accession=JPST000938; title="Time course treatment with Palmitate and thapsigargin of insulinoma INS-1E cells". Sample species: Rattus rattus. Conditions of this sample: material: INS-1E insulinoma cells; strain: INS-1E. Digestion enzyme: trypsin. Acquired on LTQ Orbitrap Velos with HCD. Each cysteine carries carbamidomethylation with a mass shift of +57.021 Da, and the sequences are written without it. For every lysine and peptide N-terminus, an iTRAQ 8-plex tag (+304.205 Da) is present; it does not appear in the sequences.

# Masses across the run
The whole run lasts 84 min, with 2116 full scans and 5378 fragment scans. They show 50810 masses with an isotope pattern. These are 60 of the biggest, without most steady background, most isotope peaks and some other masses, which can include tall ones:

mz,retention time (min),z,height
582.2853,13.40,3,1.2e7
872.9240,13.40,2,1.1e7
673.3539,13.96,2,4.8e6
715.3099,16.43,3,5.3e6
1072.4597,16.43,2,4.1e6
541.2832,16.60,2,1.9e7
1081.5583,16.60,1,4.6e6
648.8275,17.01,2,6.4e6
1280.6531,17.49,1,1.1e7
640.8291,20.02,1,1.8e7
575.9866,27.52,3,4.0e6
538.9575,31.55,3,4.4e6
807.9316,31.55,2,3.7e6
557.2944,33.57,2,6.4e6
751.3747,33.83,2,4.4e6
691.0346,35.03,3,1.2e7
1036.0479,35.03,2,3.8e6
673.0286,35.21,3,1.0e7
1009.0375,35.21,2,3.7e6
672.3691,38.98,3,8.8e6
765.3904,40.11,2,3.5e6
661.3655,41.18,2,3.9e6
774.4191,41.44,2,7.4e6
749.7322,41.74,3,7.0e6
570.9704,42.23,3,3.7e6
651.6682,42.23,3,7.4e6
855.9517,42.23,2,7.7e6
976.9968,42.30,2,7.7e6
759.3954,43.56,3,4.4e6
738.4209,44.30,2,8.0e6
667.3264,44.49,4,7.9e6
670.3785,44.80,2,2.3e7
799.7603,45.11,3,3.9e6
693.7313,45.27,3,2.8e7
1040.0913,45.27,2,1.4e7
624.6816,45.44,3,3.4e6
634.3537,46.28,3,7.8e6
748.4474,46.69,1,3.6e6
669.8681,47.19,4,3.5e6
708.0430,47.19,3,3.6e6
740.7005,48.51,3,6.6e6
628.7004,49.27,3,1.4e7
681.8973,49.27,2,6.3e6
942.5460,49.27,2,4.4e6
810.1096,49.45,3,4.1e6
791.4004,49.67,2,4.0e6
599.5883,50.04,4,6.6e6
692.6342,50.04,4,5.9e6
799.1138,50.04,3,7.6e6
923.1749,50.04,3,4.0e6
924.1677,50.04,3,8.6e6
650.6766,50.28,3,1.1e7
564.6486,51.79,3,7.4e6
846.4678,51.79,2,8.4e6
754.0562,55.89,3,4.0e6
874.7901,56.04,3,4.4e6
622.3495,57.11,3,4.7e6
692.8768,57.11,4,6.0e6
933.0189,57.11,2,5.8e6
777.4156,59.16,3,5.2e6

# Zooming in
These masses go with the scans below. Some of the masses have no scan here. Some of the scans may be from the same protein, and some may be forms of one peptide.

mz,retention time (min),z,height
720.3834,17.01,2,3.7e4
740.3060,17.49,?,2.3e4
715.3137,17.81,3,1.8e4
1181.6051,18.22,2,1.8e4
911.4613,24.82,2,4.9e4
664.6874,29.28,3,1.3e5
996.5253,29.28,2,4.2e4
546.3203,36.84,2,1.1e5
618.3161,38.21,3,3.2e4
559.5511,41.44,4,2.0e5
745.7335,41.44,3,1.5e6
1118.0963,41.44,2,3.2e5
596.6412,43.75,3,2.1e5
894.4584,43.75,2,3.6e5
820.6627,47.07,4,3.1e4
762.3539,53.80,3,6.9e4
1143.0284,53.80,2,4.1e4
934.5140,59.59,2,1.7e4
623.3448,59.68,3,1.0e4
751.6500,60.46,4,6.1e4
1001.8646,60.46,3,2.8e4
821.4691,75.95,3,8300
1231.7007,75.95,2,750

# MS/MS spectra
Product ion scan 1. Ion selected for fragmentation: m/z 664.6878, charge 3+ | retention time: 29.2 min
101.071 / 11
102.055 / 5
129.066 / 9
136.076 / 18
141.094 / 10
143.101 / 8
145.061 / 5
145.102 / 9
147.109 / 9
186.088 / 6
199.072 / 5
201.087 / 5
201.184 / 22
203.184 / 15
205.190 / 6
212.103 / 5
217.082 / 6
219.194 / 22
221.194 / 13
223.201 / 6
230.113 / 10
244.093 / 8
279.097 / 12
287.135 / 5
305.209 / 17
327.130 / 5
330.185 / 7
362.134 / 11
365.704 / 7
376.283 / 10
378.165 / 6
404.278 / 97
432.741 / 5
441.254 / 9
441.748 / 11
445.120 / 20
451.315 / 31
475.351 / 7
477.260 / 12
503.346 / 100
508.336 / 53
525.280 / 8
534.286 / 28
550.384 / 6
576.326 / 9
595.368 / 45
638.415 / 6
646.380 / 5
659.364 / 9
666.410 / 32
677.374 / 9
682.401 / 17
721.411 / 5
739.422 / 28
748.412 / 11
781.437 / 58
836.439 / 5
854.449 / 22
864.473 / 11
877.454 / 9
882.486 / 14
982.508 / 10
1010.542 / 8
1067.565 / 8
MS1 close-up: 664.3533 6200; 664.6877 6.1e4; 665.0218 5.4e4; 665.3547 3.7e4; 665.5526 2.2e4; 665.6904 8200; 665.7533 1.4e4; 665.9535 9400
Match: VVYDTQGADGSSGK (confidence 99%)
Fragment ions: 451.315 -> y1, 508.336 -> y2, 595.368 -> y3, 682.401 -> y4, 739.422 -> y5, 854.449 -> y6, 982.508 -> y8, 404.278 -> b1, 503.346 -> b2, 666.410 -> b3, 781.437 -> b4, 882.486 -> b5, 1010.542 -> b6, 1067.565 -> b7, 721.411 -> y5-H2O, 836.439 -> y6-H2O, 864.473 -> b5-H2O, 376.283 -> a1, 475.351 -> a2, 638.415 -> a3, 129.066 -> internal GA, 145.061 -> internal GS, 186.088 -> internal QG, 199.072 -> internal DT-H2O, 212.103 -> internal TQ-H2O, 217.082 -> internal DT, 230.113 -> internal TQ, 244.093 -> internal GAD, 279.097 -> internal YD, 287.135 -> internal TQG, 378.165 -> internal VYD, 101.071 -> Q immonium, 136.076 -> Y immonium, 305.209 -> intact tag

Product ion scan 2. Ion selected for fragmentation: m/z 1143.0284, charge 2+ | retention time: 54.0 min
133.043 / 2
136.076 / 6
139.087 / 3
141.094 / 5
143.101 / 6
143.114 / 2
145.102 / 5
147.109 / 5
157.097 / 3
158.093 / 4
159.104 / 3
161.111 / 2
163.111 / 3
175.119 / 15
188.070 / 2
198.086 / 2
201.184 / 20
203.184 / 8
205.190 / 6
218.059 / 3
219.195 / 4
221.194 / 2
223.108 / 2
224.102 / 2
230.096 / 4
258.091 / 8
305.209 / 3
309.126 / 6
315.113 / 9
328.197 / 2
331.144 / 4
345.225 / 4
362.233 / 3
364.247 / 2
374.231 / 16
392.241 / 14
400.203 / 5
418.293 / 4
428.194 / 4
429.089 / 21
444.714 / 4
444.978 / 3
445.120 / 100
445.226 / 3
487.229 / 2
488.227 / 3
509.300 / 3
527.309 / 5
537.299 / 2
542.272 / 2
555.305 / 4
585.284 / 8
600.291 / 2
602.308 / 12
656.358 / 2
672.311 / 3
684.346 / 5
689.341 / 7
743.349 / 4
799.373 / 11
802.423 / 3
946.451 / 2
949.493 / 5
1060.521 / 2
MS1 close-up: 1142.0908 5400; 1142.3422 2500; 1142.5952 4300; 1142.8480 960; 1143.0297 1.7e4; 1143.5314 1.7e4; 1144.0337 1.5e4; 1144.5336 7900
Match: SYEDFNM(ox)EFLSPCGLR (confidence 99%)
Fragment ions: 175.119 -> y1, 345.225 -> y3, 602.308 -> y5, 689.341 -> y6, 802.423 -> y7, 949.493 -> y8, 392.241 -> b1, 555.305 -> b2, 684.346 -> b3, 799.373 -> b4, 946.451 -> b5, 158.093 -> y1-NH3, 328.197 -> y3-NH3, 488.227 -> y4-NH3, 585.284 -> y5-NH3, 672.311 -> y6-NH3, 537.299 -> b2-H2O, 364.247 -> a1, 527.309 -> a2, 656.358 -> a3, 315.113 -> internal PCG, 331.144 -> internal CGL, 428.194 -> internal PCGL, 133.043 -> C(cam) immonium, 136.076 -> Y immonium, 305.209 -> intact tag

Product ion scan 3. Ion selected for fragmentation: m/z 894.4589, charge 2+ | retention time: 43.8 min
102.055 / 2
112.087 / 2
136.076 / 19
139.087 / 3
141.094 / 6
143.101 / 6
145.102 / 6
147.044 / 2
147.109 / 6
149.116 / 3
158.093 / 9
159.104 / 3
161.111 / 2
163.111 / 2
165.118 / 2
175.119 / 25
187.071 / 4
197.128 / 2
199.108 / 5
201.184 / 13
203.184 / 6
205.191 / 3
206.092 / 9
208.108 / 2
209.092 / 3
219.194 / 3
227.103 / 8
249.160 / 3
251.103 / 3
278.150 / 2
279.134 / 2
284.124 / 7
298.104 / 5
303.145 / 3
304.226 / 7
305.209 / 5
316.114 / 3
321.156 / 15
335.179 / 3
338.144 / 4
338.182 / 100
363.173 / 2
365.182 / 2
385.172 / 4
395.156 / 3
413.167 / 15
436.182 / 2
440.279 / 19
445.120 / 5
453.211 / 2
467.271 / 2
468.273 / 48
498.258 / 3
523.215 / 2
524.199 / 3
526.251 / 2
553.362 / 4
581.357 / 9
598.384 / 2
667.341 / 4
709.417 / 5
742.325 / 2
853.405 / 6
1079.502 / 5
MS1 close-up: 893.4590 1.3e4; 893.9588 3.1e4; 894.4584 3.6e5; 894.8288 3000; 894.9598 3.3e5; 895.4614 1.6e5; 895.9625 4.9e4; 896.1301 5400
Match: YIQPEGEITDYR (confidence 99%)
Fragment ions: 175.119 -> y1, 338.182 -> y2, 453.211 -> y3, 667.341 -> y5, 853.405 -> y7, 1079.502 -> y9, 468.273 -> b1, 581.357 -> b2, 709.417 -> b3, 158.093 -> y1-NH3, 321.156 -> y2-NH3, 436.182 -> y3-NH3, 440.279 -> a1, 553.362 -> a2, 187.071 -> internal EG, 199.108 -> internal PE-CO, 209.092 -> internal PE-H2O, 227.103 -> internal PE, 284.124 -> internal PEG, 298.104 -> internal EGE-H2O, 316.114 -> internal EGE, 413.167 -> internal PEGE, 526.251 -> internal PEGEI, 102.055 -> E immonium, 112.087 -> R-NH3 immonium, 136.076 -> Y immonium, 305.209 -> intact tag

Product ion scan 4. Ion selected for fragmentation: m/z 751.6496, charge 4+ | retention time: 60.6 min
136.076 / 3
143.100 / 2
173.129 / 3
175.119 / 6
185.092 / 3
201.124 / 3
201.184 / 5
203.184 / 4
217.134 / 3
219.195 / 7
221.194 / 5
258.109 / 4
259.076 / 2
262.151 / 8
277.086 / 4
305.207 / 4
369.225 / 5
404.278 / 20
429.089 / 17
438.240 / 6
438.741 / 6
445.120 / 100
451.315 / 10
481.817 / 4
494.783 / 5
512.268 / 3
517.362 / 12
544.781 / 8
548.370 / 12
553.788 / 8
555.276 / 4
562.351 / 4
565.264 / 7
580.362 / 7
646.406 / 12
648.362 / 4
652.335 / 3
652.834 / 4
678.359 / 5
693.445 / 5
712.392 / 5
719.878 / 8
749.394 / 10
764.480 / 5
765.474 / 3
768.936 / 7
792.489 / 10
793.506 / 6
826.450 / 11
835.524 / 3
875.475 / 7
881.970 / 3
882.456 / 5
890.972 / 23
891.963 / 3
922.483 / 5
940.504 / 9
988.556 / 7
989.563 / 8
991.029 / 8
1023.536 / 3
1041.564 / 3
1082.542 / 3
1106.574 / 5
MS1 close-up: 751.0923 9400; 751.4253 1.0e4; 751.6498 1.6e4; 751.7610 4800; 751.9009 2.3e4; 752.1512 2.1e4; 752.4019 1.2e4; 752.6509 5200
Match: VLEM(ox)ETTVEDLQW(diox)DIEKLR (confidence 85%)
Fragment ions: 175.119 -> y1, 481.817 -> y5++, 648.362 -> y7++, 712.392 -> y8++, 768.936 -> y9++, 826.450 -> y10++, 890.972 -> y11++, 940.504 -> y12++, 991.029 -> y13++, 404.278 -> b1, 517.362 -> b2, 646.406 -> b3, 922.483 -> b5, 1023.536 -> b6, 881.970 -> y11-H2O++, 882.456 -> y11-NH3++, 1106.574 -> b7-H2O, 305.207 -> intact tag

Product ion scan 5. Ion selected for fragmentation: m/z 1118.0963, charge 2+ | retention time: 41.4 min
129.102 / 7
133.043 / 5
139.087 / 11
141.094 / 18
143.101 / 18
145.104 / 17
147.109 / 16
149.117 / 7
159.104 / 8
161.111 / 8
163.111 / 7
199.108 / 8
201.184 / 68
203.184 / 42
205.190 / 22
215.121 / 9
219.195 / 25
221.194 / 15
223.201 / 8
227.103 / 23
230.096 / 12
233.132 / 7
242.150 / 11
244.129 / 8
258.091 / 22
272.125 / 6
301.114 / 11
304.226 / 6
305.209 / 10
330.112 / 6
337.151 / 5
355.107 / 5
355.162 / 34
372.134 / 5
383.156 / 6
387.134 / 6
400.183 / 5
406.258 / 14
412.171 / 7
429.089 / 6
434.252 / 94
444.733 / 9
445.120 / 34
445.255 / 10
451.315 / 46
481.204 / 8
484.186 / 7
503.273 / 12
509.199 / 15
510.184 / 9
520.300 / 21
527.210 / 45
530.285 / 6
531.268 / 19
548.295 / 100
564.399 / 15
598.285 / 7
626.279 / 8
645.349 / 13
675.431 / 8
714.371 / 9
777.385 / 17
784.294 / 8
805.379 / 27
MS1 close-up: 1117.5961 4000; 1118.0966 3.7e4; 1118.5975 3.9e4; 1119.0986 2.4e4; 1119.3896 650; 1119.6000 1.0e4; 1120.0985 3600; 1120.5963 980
Match: ENPCPEQGDVIQIK (confidence 90%)
Fragment ions: 451.315 -> y1, 564.399 -> y2, 434.252 -> b1, 548.295 -> b2, 645.349 -> b3, 805.379 -> b4, 675.431 -> y3-NH3, 530.285 -> b2-H2O, 531.268 -> b2-NH3, 406.258 -> a1, 520.300 -> a2, 777.385 -> a4, 272.125 -> internal GDV, 301.114 -> internal QGD, 337.151 -> internal PEQ-H2O, 355.162 -> internal PEQ, 372.134 -> internal NPC, 387.134 -> internal CPE, 400.183 -> internal QGDV, 484.186 -> internal PCPE, 527.210 -> internal PEQGD, 626.279 -> internal PEQGDV, 133.043 -> C(cam) immonium, 305.209 -> intact tag

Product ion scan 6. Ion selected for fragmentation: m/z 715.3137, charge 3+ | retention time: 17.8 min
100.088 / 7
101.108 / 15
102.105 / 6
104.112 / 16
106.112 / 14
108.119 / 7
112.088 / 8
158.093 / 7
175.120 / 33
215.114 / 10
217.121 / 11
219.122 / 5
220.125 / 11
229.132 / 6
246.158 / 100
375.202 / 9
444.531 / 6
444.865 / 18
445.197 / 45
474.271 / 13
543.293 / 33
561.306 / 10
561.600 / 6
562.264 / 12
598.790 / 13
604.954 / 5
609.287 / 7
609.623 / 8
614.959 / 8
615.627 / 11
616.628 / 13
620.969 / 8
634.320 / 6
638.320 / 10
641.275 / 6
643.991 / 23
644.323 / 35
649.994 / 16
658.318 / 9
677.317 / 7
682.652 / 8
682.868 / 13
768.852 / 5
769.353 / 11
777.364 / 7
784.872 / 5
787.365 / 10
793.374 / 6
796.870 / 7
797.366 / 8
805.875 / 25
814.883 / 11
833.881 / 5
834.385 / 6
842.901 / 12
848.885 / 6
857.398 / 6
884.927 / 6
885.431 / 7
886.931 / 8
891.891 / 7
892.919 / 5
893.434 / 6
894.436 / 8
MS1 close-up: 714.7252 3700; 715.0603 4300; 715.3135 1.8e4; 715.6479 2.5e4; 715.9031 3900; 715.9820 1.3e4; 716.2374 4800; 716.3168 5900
Match: unknown

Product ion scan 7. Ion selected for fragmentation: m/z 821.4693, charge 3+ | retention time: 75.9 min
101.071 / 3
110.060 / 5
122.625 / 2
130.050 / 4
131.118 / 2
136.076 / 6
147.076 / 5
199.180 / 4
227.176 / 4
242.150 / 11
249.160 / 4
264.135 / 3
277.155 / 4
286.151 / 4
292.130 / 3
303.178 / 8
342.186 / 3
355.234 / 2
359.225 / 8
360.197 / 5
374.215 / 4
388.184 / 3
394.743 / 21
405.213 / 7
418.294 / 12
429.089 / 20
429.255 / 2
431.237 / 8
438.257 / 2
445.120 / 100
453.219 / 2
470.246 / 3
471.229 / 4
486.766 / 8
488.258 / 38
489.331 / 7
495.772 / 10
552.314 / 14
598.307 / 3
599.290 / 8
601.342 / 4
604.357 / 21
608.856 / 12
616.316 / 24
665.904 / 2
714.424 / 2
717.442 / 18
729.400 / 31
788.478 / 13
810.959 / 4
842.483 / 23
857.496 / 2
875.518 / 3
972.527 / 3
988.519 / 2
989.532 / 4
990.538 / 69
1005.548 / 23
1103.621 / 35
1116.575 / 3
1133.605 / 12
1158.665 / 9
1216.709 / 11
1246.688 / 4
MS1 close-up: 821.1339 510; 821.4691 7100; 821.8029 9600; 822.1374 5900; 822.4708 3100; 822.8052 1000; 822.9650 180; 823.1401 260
Match: LADLASDLLLQYLLQGGARQ (confidence 99%)
Fragment ions: 147.076 -> y1, 303.178 -> y2, 374.215 -> y3, 431.237 -> y4, 488.258 -> y5, 616.316 -> y6, 729.400 -> y7, 842.483 -> y8, 1005.548 -> y9, 1133.605 -> y10, 1246.688 -> y11, 418.294 -> b1, 489.331 -> b2, 604.357 -> b3, 717.442 -> b4, 788.478 -> b5, 875.518 -> b6, 990.538 -> b7, 1103.621 -> b8, 1216.709 -> b9, 1158.665 -> b19++, 130.050 -> y1-NH3, 286.151 -> y2-NH3, 471.229 -> y5-NH3, 599.290 -> y6-NH3, 988.519 -> y9-NH3, 1116.575 -> y10-NH3, 857.496 -> b6-H2O, 972.527 -> b7-H2O, 199.180 -> internal LL-CO, 227.176 -> internal LL, 242.150 -> internal LQ, 249.160 -> internal YL-CO, 264.135 -> internal QY-CO, 277.155 -> internal YL, 292.130 -> internal QY, 342.186 -> internal GGAR, 355.234 -> internal LLQ, 405.213 -> internal LQY, 101.071 -> Q immonium, 136.076 -> Y immonium

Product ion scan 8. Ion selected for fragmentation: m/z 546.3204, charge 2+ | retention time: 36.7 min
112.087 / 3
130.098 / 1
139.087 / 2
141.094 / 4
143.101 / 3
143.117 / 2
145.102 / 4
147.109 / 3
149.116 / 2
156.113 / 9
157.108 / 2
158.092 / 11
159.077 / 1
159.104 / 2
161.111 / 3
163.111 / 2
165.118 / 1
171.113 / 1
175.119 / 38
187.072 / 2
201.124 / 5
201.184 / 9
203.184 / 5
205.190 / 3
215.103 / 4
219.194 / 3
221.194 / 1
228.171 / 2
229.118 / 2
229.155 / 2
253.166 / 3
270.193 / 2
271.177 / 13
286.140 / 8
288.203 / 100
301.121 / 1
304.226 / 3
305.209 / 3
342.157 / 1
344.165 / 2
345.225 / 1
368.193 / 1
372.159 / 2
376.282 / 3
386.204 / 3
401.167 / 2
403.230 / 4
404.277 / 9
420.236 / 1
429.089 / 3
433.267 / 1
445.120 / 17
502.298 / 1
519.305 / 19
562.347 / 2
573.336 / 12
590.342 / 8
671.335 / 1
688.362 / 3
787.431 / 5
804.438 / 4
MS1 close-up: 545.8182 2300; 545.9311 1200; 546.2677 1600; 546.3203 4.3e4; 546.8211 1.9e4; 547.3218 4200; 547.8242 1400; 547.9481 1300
Match: VDAVDLR (confidence 99%)
Fragment ions: 175.119 -> y1, 288.203 -> y2, 403.230 -> y3, 502.298 -> y4, 573.336 -> y5, 688.362 -> y6, 404.277 -> b1, 519.305 -> b2, 590.342 -> b3, 804.438 -> b5, 157.108 -> y1-H2O, 158.092 -> y1-NH3, 270.193 -> y2-H2O, 271.177 -> y2-NH3, 386.204 -> y3-NH3, 671.335 -> y6-NH3, 376.282 -> a1, 562.347 -> a3, 143.117 -> internal AV-CO, 159.077 -> internal DA-CO, 171.113 -> internal AV, 187.072 -> internal DA, 201.124 -> internal DL-CO, 215.103 -> internal VD, 229.118 -> internal DL, 286.140 -> internal DAV, 401.167 -> internal DAVD, 112.087 -> R-NH3 immonium, 305.209 -> intact tag

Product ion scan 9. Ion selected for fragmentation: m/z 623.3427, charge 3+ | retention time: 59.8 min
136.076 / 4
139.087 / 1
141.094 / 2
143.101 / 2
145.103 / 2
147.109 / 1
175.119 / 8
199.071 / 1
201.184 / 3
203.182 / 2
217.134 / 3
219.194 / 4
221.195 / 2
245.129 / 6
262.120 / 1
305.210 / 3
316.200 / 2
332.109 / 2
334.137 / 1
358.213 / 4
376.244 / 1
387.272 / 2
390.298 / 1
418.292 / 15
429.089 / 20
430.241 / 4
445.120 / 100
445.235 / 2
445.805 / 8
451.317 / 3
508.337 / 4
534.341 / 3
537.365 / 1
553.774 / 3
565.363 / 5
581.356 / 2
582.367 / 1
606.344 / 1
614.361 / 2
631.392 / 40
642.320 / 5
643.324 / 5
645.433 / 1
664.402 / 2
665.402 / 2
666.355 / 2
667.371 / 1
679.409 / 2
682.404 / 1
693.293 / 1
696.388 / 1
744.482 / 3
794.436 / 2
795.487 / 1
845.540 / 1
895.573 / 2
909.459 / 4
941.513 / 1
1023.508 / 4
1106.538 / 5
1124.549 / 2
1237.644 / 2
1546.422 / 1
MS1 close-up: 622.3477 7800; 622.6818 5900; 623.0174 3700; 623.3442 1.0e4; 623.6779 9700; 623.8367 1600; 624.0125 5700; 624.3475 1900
Match: LFNDDNTIPFIVR (confidence 99%)
Fragment ions: 175.119 -> y1, 387.272 -> y3, 534.341 -> y4, 631.392 -> y5, 316.200 -> y5++, 744.482 -> y6, 418.292 -> b1, 565.363 -> b2, 679.409 -> b3, 794.436 -> b4, 909.459 -> b5, 1023.508 -> b6, 1124.549 -> b7, 1237.644 -> b8, 614.361 -> y5-NH3, 643.324 -> y11-H2O++, 1106.538 -> b7-H2O, 390.298 -> a1, 537.365 -> a2, 358.213 -> internal IPF, 305.210 -> intact tag

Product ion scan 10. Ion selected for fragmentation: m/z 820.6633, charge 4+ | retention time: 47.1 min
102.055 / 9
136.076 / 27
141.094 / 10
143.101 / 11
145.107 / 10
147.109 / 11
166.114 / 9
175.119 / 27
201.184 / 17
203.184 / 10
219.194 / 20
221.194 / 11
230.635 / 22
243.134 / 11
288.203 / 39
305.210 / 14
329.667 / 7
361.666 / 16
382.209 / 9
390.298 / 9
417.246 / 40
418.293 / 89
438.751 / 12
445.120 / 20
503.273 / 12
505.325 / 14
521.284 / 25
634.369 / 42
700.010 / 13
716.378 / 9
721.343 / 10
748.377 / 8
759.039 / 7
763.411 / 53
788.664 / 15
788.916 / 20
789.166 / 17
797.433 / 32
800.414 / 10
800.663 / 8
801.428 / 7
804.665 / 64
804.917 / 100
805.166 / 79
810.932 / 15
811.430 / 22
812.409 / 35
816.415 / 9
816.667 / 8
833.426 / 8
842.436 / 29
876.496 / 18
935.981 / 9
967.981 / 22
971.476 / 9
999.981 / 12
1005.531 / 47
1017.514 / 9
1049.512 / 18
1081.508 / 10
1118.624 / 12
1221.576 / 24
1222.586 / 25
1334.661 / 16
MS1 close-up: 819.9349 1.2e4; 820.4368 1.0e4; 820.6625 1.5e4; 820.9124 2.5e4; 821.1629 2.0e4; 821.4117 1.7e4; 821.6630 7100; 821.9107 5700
Match: TDIELEIYGM(ox)EGIPEKDM(ox)DERR (confidence 99%)
Fragment ions: 175.119 -> y1, 166.114 -> y2++, 230.635 -> y3++, 361.666 -> y5++, 748.377 -> y9++, 804.917 -> y10++, 833.426 -> y11++, 971.476 -> y13++, 999.981 -> y14++, 1081.508 -> y15++, 721.343 -> y15+++, 759.039 -> y16+++, 521.284 -> b2, 634.369 -> b3, 763.411 -> b4, 876.496 -> b5, 1005.531 -> b6, 1118.624 -> b7, 329.667 -> y5-CH4SO++, 716.378 -> y9-CH4SO++, 801.428 -> y11-CH4SO++, 967.981 -> y14-CH4SO++, 1049.512 -> y15-CH4SO++, 503.273 -> b2-H2O, 804.665 -> parent-CH4SO++++, 816.415 -> parent-NH3++++, 102.055 -> E immonium, 136.076 -> Y immonium, 305.210 -> intact tag, 816.667 -> parent-NH3++++ isotope

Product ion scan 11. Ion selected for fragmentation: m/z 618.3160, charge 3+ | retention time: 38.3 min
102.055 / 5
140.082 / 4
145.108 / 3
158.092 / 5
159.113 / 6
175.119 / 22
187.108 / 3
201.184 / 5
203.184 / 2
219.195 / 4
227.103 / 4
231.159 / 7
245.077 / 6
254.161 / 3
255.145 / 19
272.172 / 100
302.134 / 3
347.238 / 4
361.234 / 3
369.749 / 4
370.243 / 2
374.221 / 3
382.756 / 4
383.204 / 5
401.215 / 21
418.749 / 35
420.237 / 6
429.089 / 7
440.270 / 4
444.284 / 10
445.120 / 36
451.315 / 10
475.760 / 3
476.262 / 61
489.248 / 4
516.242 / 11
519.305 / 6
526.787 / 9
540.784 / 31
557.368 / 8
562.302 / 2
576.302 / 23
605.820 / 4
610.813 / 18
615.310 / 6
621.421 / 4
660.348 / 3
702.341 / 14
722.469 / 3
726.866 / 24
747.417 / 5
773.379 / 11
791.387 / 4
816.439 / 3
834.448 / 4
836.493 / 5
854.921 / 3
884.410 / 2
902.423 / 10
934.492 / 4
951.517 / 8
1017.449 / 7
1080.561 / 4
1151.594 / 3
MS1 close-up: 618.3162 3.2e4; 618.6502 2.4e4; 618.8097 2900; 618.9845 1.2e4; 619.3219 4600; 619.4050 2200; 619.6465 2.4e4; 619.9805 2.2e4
Match: RLFDDEASVDEPR (confidence 99%)
Fragment ions: 175.119 -> y1, 272.172 -> y2, 401.215 -> y3, 516.242 -> y4, 615.310 -> y5, 702.341 -> y6, 773.379 -> y7, 902.423 -> y8, 1017.449 -> y9, 231.159 -> b1++, 361.234 -> b3++, 836.493 -> b4, 418.749 -> b4++, 951.517 -> b5, 476.262 -> b5++, 1080.561 -> b6, 540.784 -> b6++, 1151.594 -> b7, 576.302 -> b7++, 726.866 -> b10++, 791.387 -> b11++, 158.092 -> y1-NH3, 254.161 -> y2-H2O, 255.145 -> y2-NH3, 383.204 -> y3-H2O, 884.410 -> y8-H2O, 557.368 -> b2-NH3, 934.492 -> b5-NH3, 610.813 -> b8-H2O++, 660.348 -> b9-H2O++, 159.113 -> internal SV-CO, 187.108 -> internal SV, 227.103 -> internal EP, 245.077 -> internal DE, 302.134 -> internal SVD, 102.055 -> E immonium

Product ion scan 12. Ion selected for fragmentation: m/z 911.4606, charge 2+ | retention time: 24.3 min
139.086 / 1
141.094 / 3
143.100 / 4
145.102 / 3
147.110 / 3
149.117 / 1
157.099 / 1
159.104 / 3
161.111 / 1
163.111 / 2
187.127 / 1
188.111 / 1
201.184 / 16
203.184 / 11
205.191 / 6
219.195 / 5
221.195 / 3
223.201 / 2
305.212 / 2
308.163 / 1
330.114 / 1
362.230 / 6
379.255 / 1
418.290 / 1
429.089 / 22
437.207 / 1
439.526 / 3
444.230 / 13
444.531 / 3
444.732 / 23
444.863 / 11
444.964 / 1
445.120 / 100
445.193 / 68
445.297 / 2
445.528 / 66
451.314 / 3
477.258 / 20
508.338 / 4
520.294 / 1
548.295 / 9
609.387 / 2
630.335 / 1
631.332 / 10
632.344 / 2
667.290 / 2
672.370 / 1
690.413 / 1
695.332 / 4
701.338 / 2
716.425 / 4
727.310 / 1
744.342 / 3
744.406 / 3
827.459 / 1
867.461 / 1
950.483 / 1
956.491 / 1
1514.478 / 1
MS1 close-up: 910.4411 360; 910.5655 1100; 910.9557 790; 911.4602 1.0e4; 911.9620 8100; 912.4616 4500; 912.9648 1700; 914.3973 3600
Match: GDAM(ox)IM(ox)EETGK (confidence 90%)
Fragment ions: 451.314 -> y1, 508.338 -> y2, 609.387 -> y3, 867.461 -> y5, 362.230 -> b1, 477.258 -> b2, 548.295 -> b3, 695.332 -> b4, 631.332 -> b4-CH4SO, 744.406 -> b5-CH4SO, 520.294 -> a3, 305.212 -> intact tag, 632.344 -> b4-CH4SO isotope

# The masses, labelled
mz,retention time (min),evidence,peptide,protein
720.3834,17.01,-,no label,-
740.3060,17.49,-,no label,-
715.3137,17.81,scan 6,no label,-
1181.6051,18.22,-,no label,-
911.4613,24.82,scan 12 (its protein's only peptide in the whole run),GDAM(ox)IM(ox)EETGK,Pa2g4 (rests on one peptide)
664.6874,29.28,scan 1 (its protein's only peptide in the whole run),VVYDTQGADGSSGK,Rab27b (rests on one peptide)
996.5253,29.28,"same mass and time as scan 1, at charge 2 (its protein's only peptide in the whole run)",VVYDTQGADGSSGK,Rab27b (rests on one peptide)
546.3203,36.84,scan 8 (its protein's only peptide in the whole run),VDAVDLR,Zfyve16 (rests on one peptide)
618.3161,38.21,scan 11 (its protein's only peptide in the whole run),RLFDDEASVDEPR,Patj (rests on one peptide)
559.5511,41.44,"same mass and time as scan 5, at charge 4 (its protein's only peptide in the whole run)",ENPCPEQGDVIQIK,Nelfa (rests on one peptide)
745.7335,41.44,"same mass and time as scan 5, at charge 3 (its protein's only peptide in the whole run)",ENPCPEQGDVIQIK,Nelfa (rests on one peptide)
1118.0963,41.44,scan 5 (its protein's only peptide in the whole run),ENPCPEQGDVIQIK,Nelfa (rests on one peptide)
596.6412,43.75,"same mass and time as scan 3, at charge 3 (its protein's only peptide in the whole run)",YIQPEGEITDYR,Isg20 (rests on one peptide)
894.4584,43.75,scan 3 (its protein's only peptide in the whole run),YIQPEGEITDYR,Isg20 (rests on one peptide)
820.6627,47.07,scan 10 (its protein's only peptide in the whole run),TDIELEIYGM(ox)EGIPEKDM(ox)DERR,Zfp207 (rests on one peptide)
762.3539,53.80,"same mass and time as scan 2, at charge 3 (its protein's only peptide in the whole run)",SYEDFNM(ox)EFLSPCGLR,Hsd3b7 (rests on one peptide)
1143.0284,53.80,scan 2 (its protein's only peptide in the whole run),SYEDFNM(ox)EFLSPCGLR,Hsd3b7 (rests on one peptide)
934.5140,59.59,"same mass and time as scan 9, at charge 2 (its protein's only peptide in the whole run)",LFNDDNTIPFIVR,Srbd1 (rests on one peptide)
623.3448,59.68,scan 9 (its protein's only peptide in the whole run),LFNDDNTIPFIVR,Srbd1 (rests on one peptide)
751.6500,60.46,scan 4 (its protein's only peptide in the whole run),VLEM(ox)ETTVEDLQW(diox)DIEKLR,Rnf40 (rests on one peptide)
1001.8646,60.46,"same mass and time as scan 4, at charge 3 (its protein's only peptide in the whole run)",VLEM(ox)ETTVEDLQW(diox)DIEKLR,Rnf40 (rests on one peptide)
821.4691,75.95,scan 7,LADLASDLLLQYLLQGGARQ,Vgf
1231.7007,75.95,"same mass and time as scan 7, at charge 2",LADLASDLLLQYLLQGGARQ,Vgf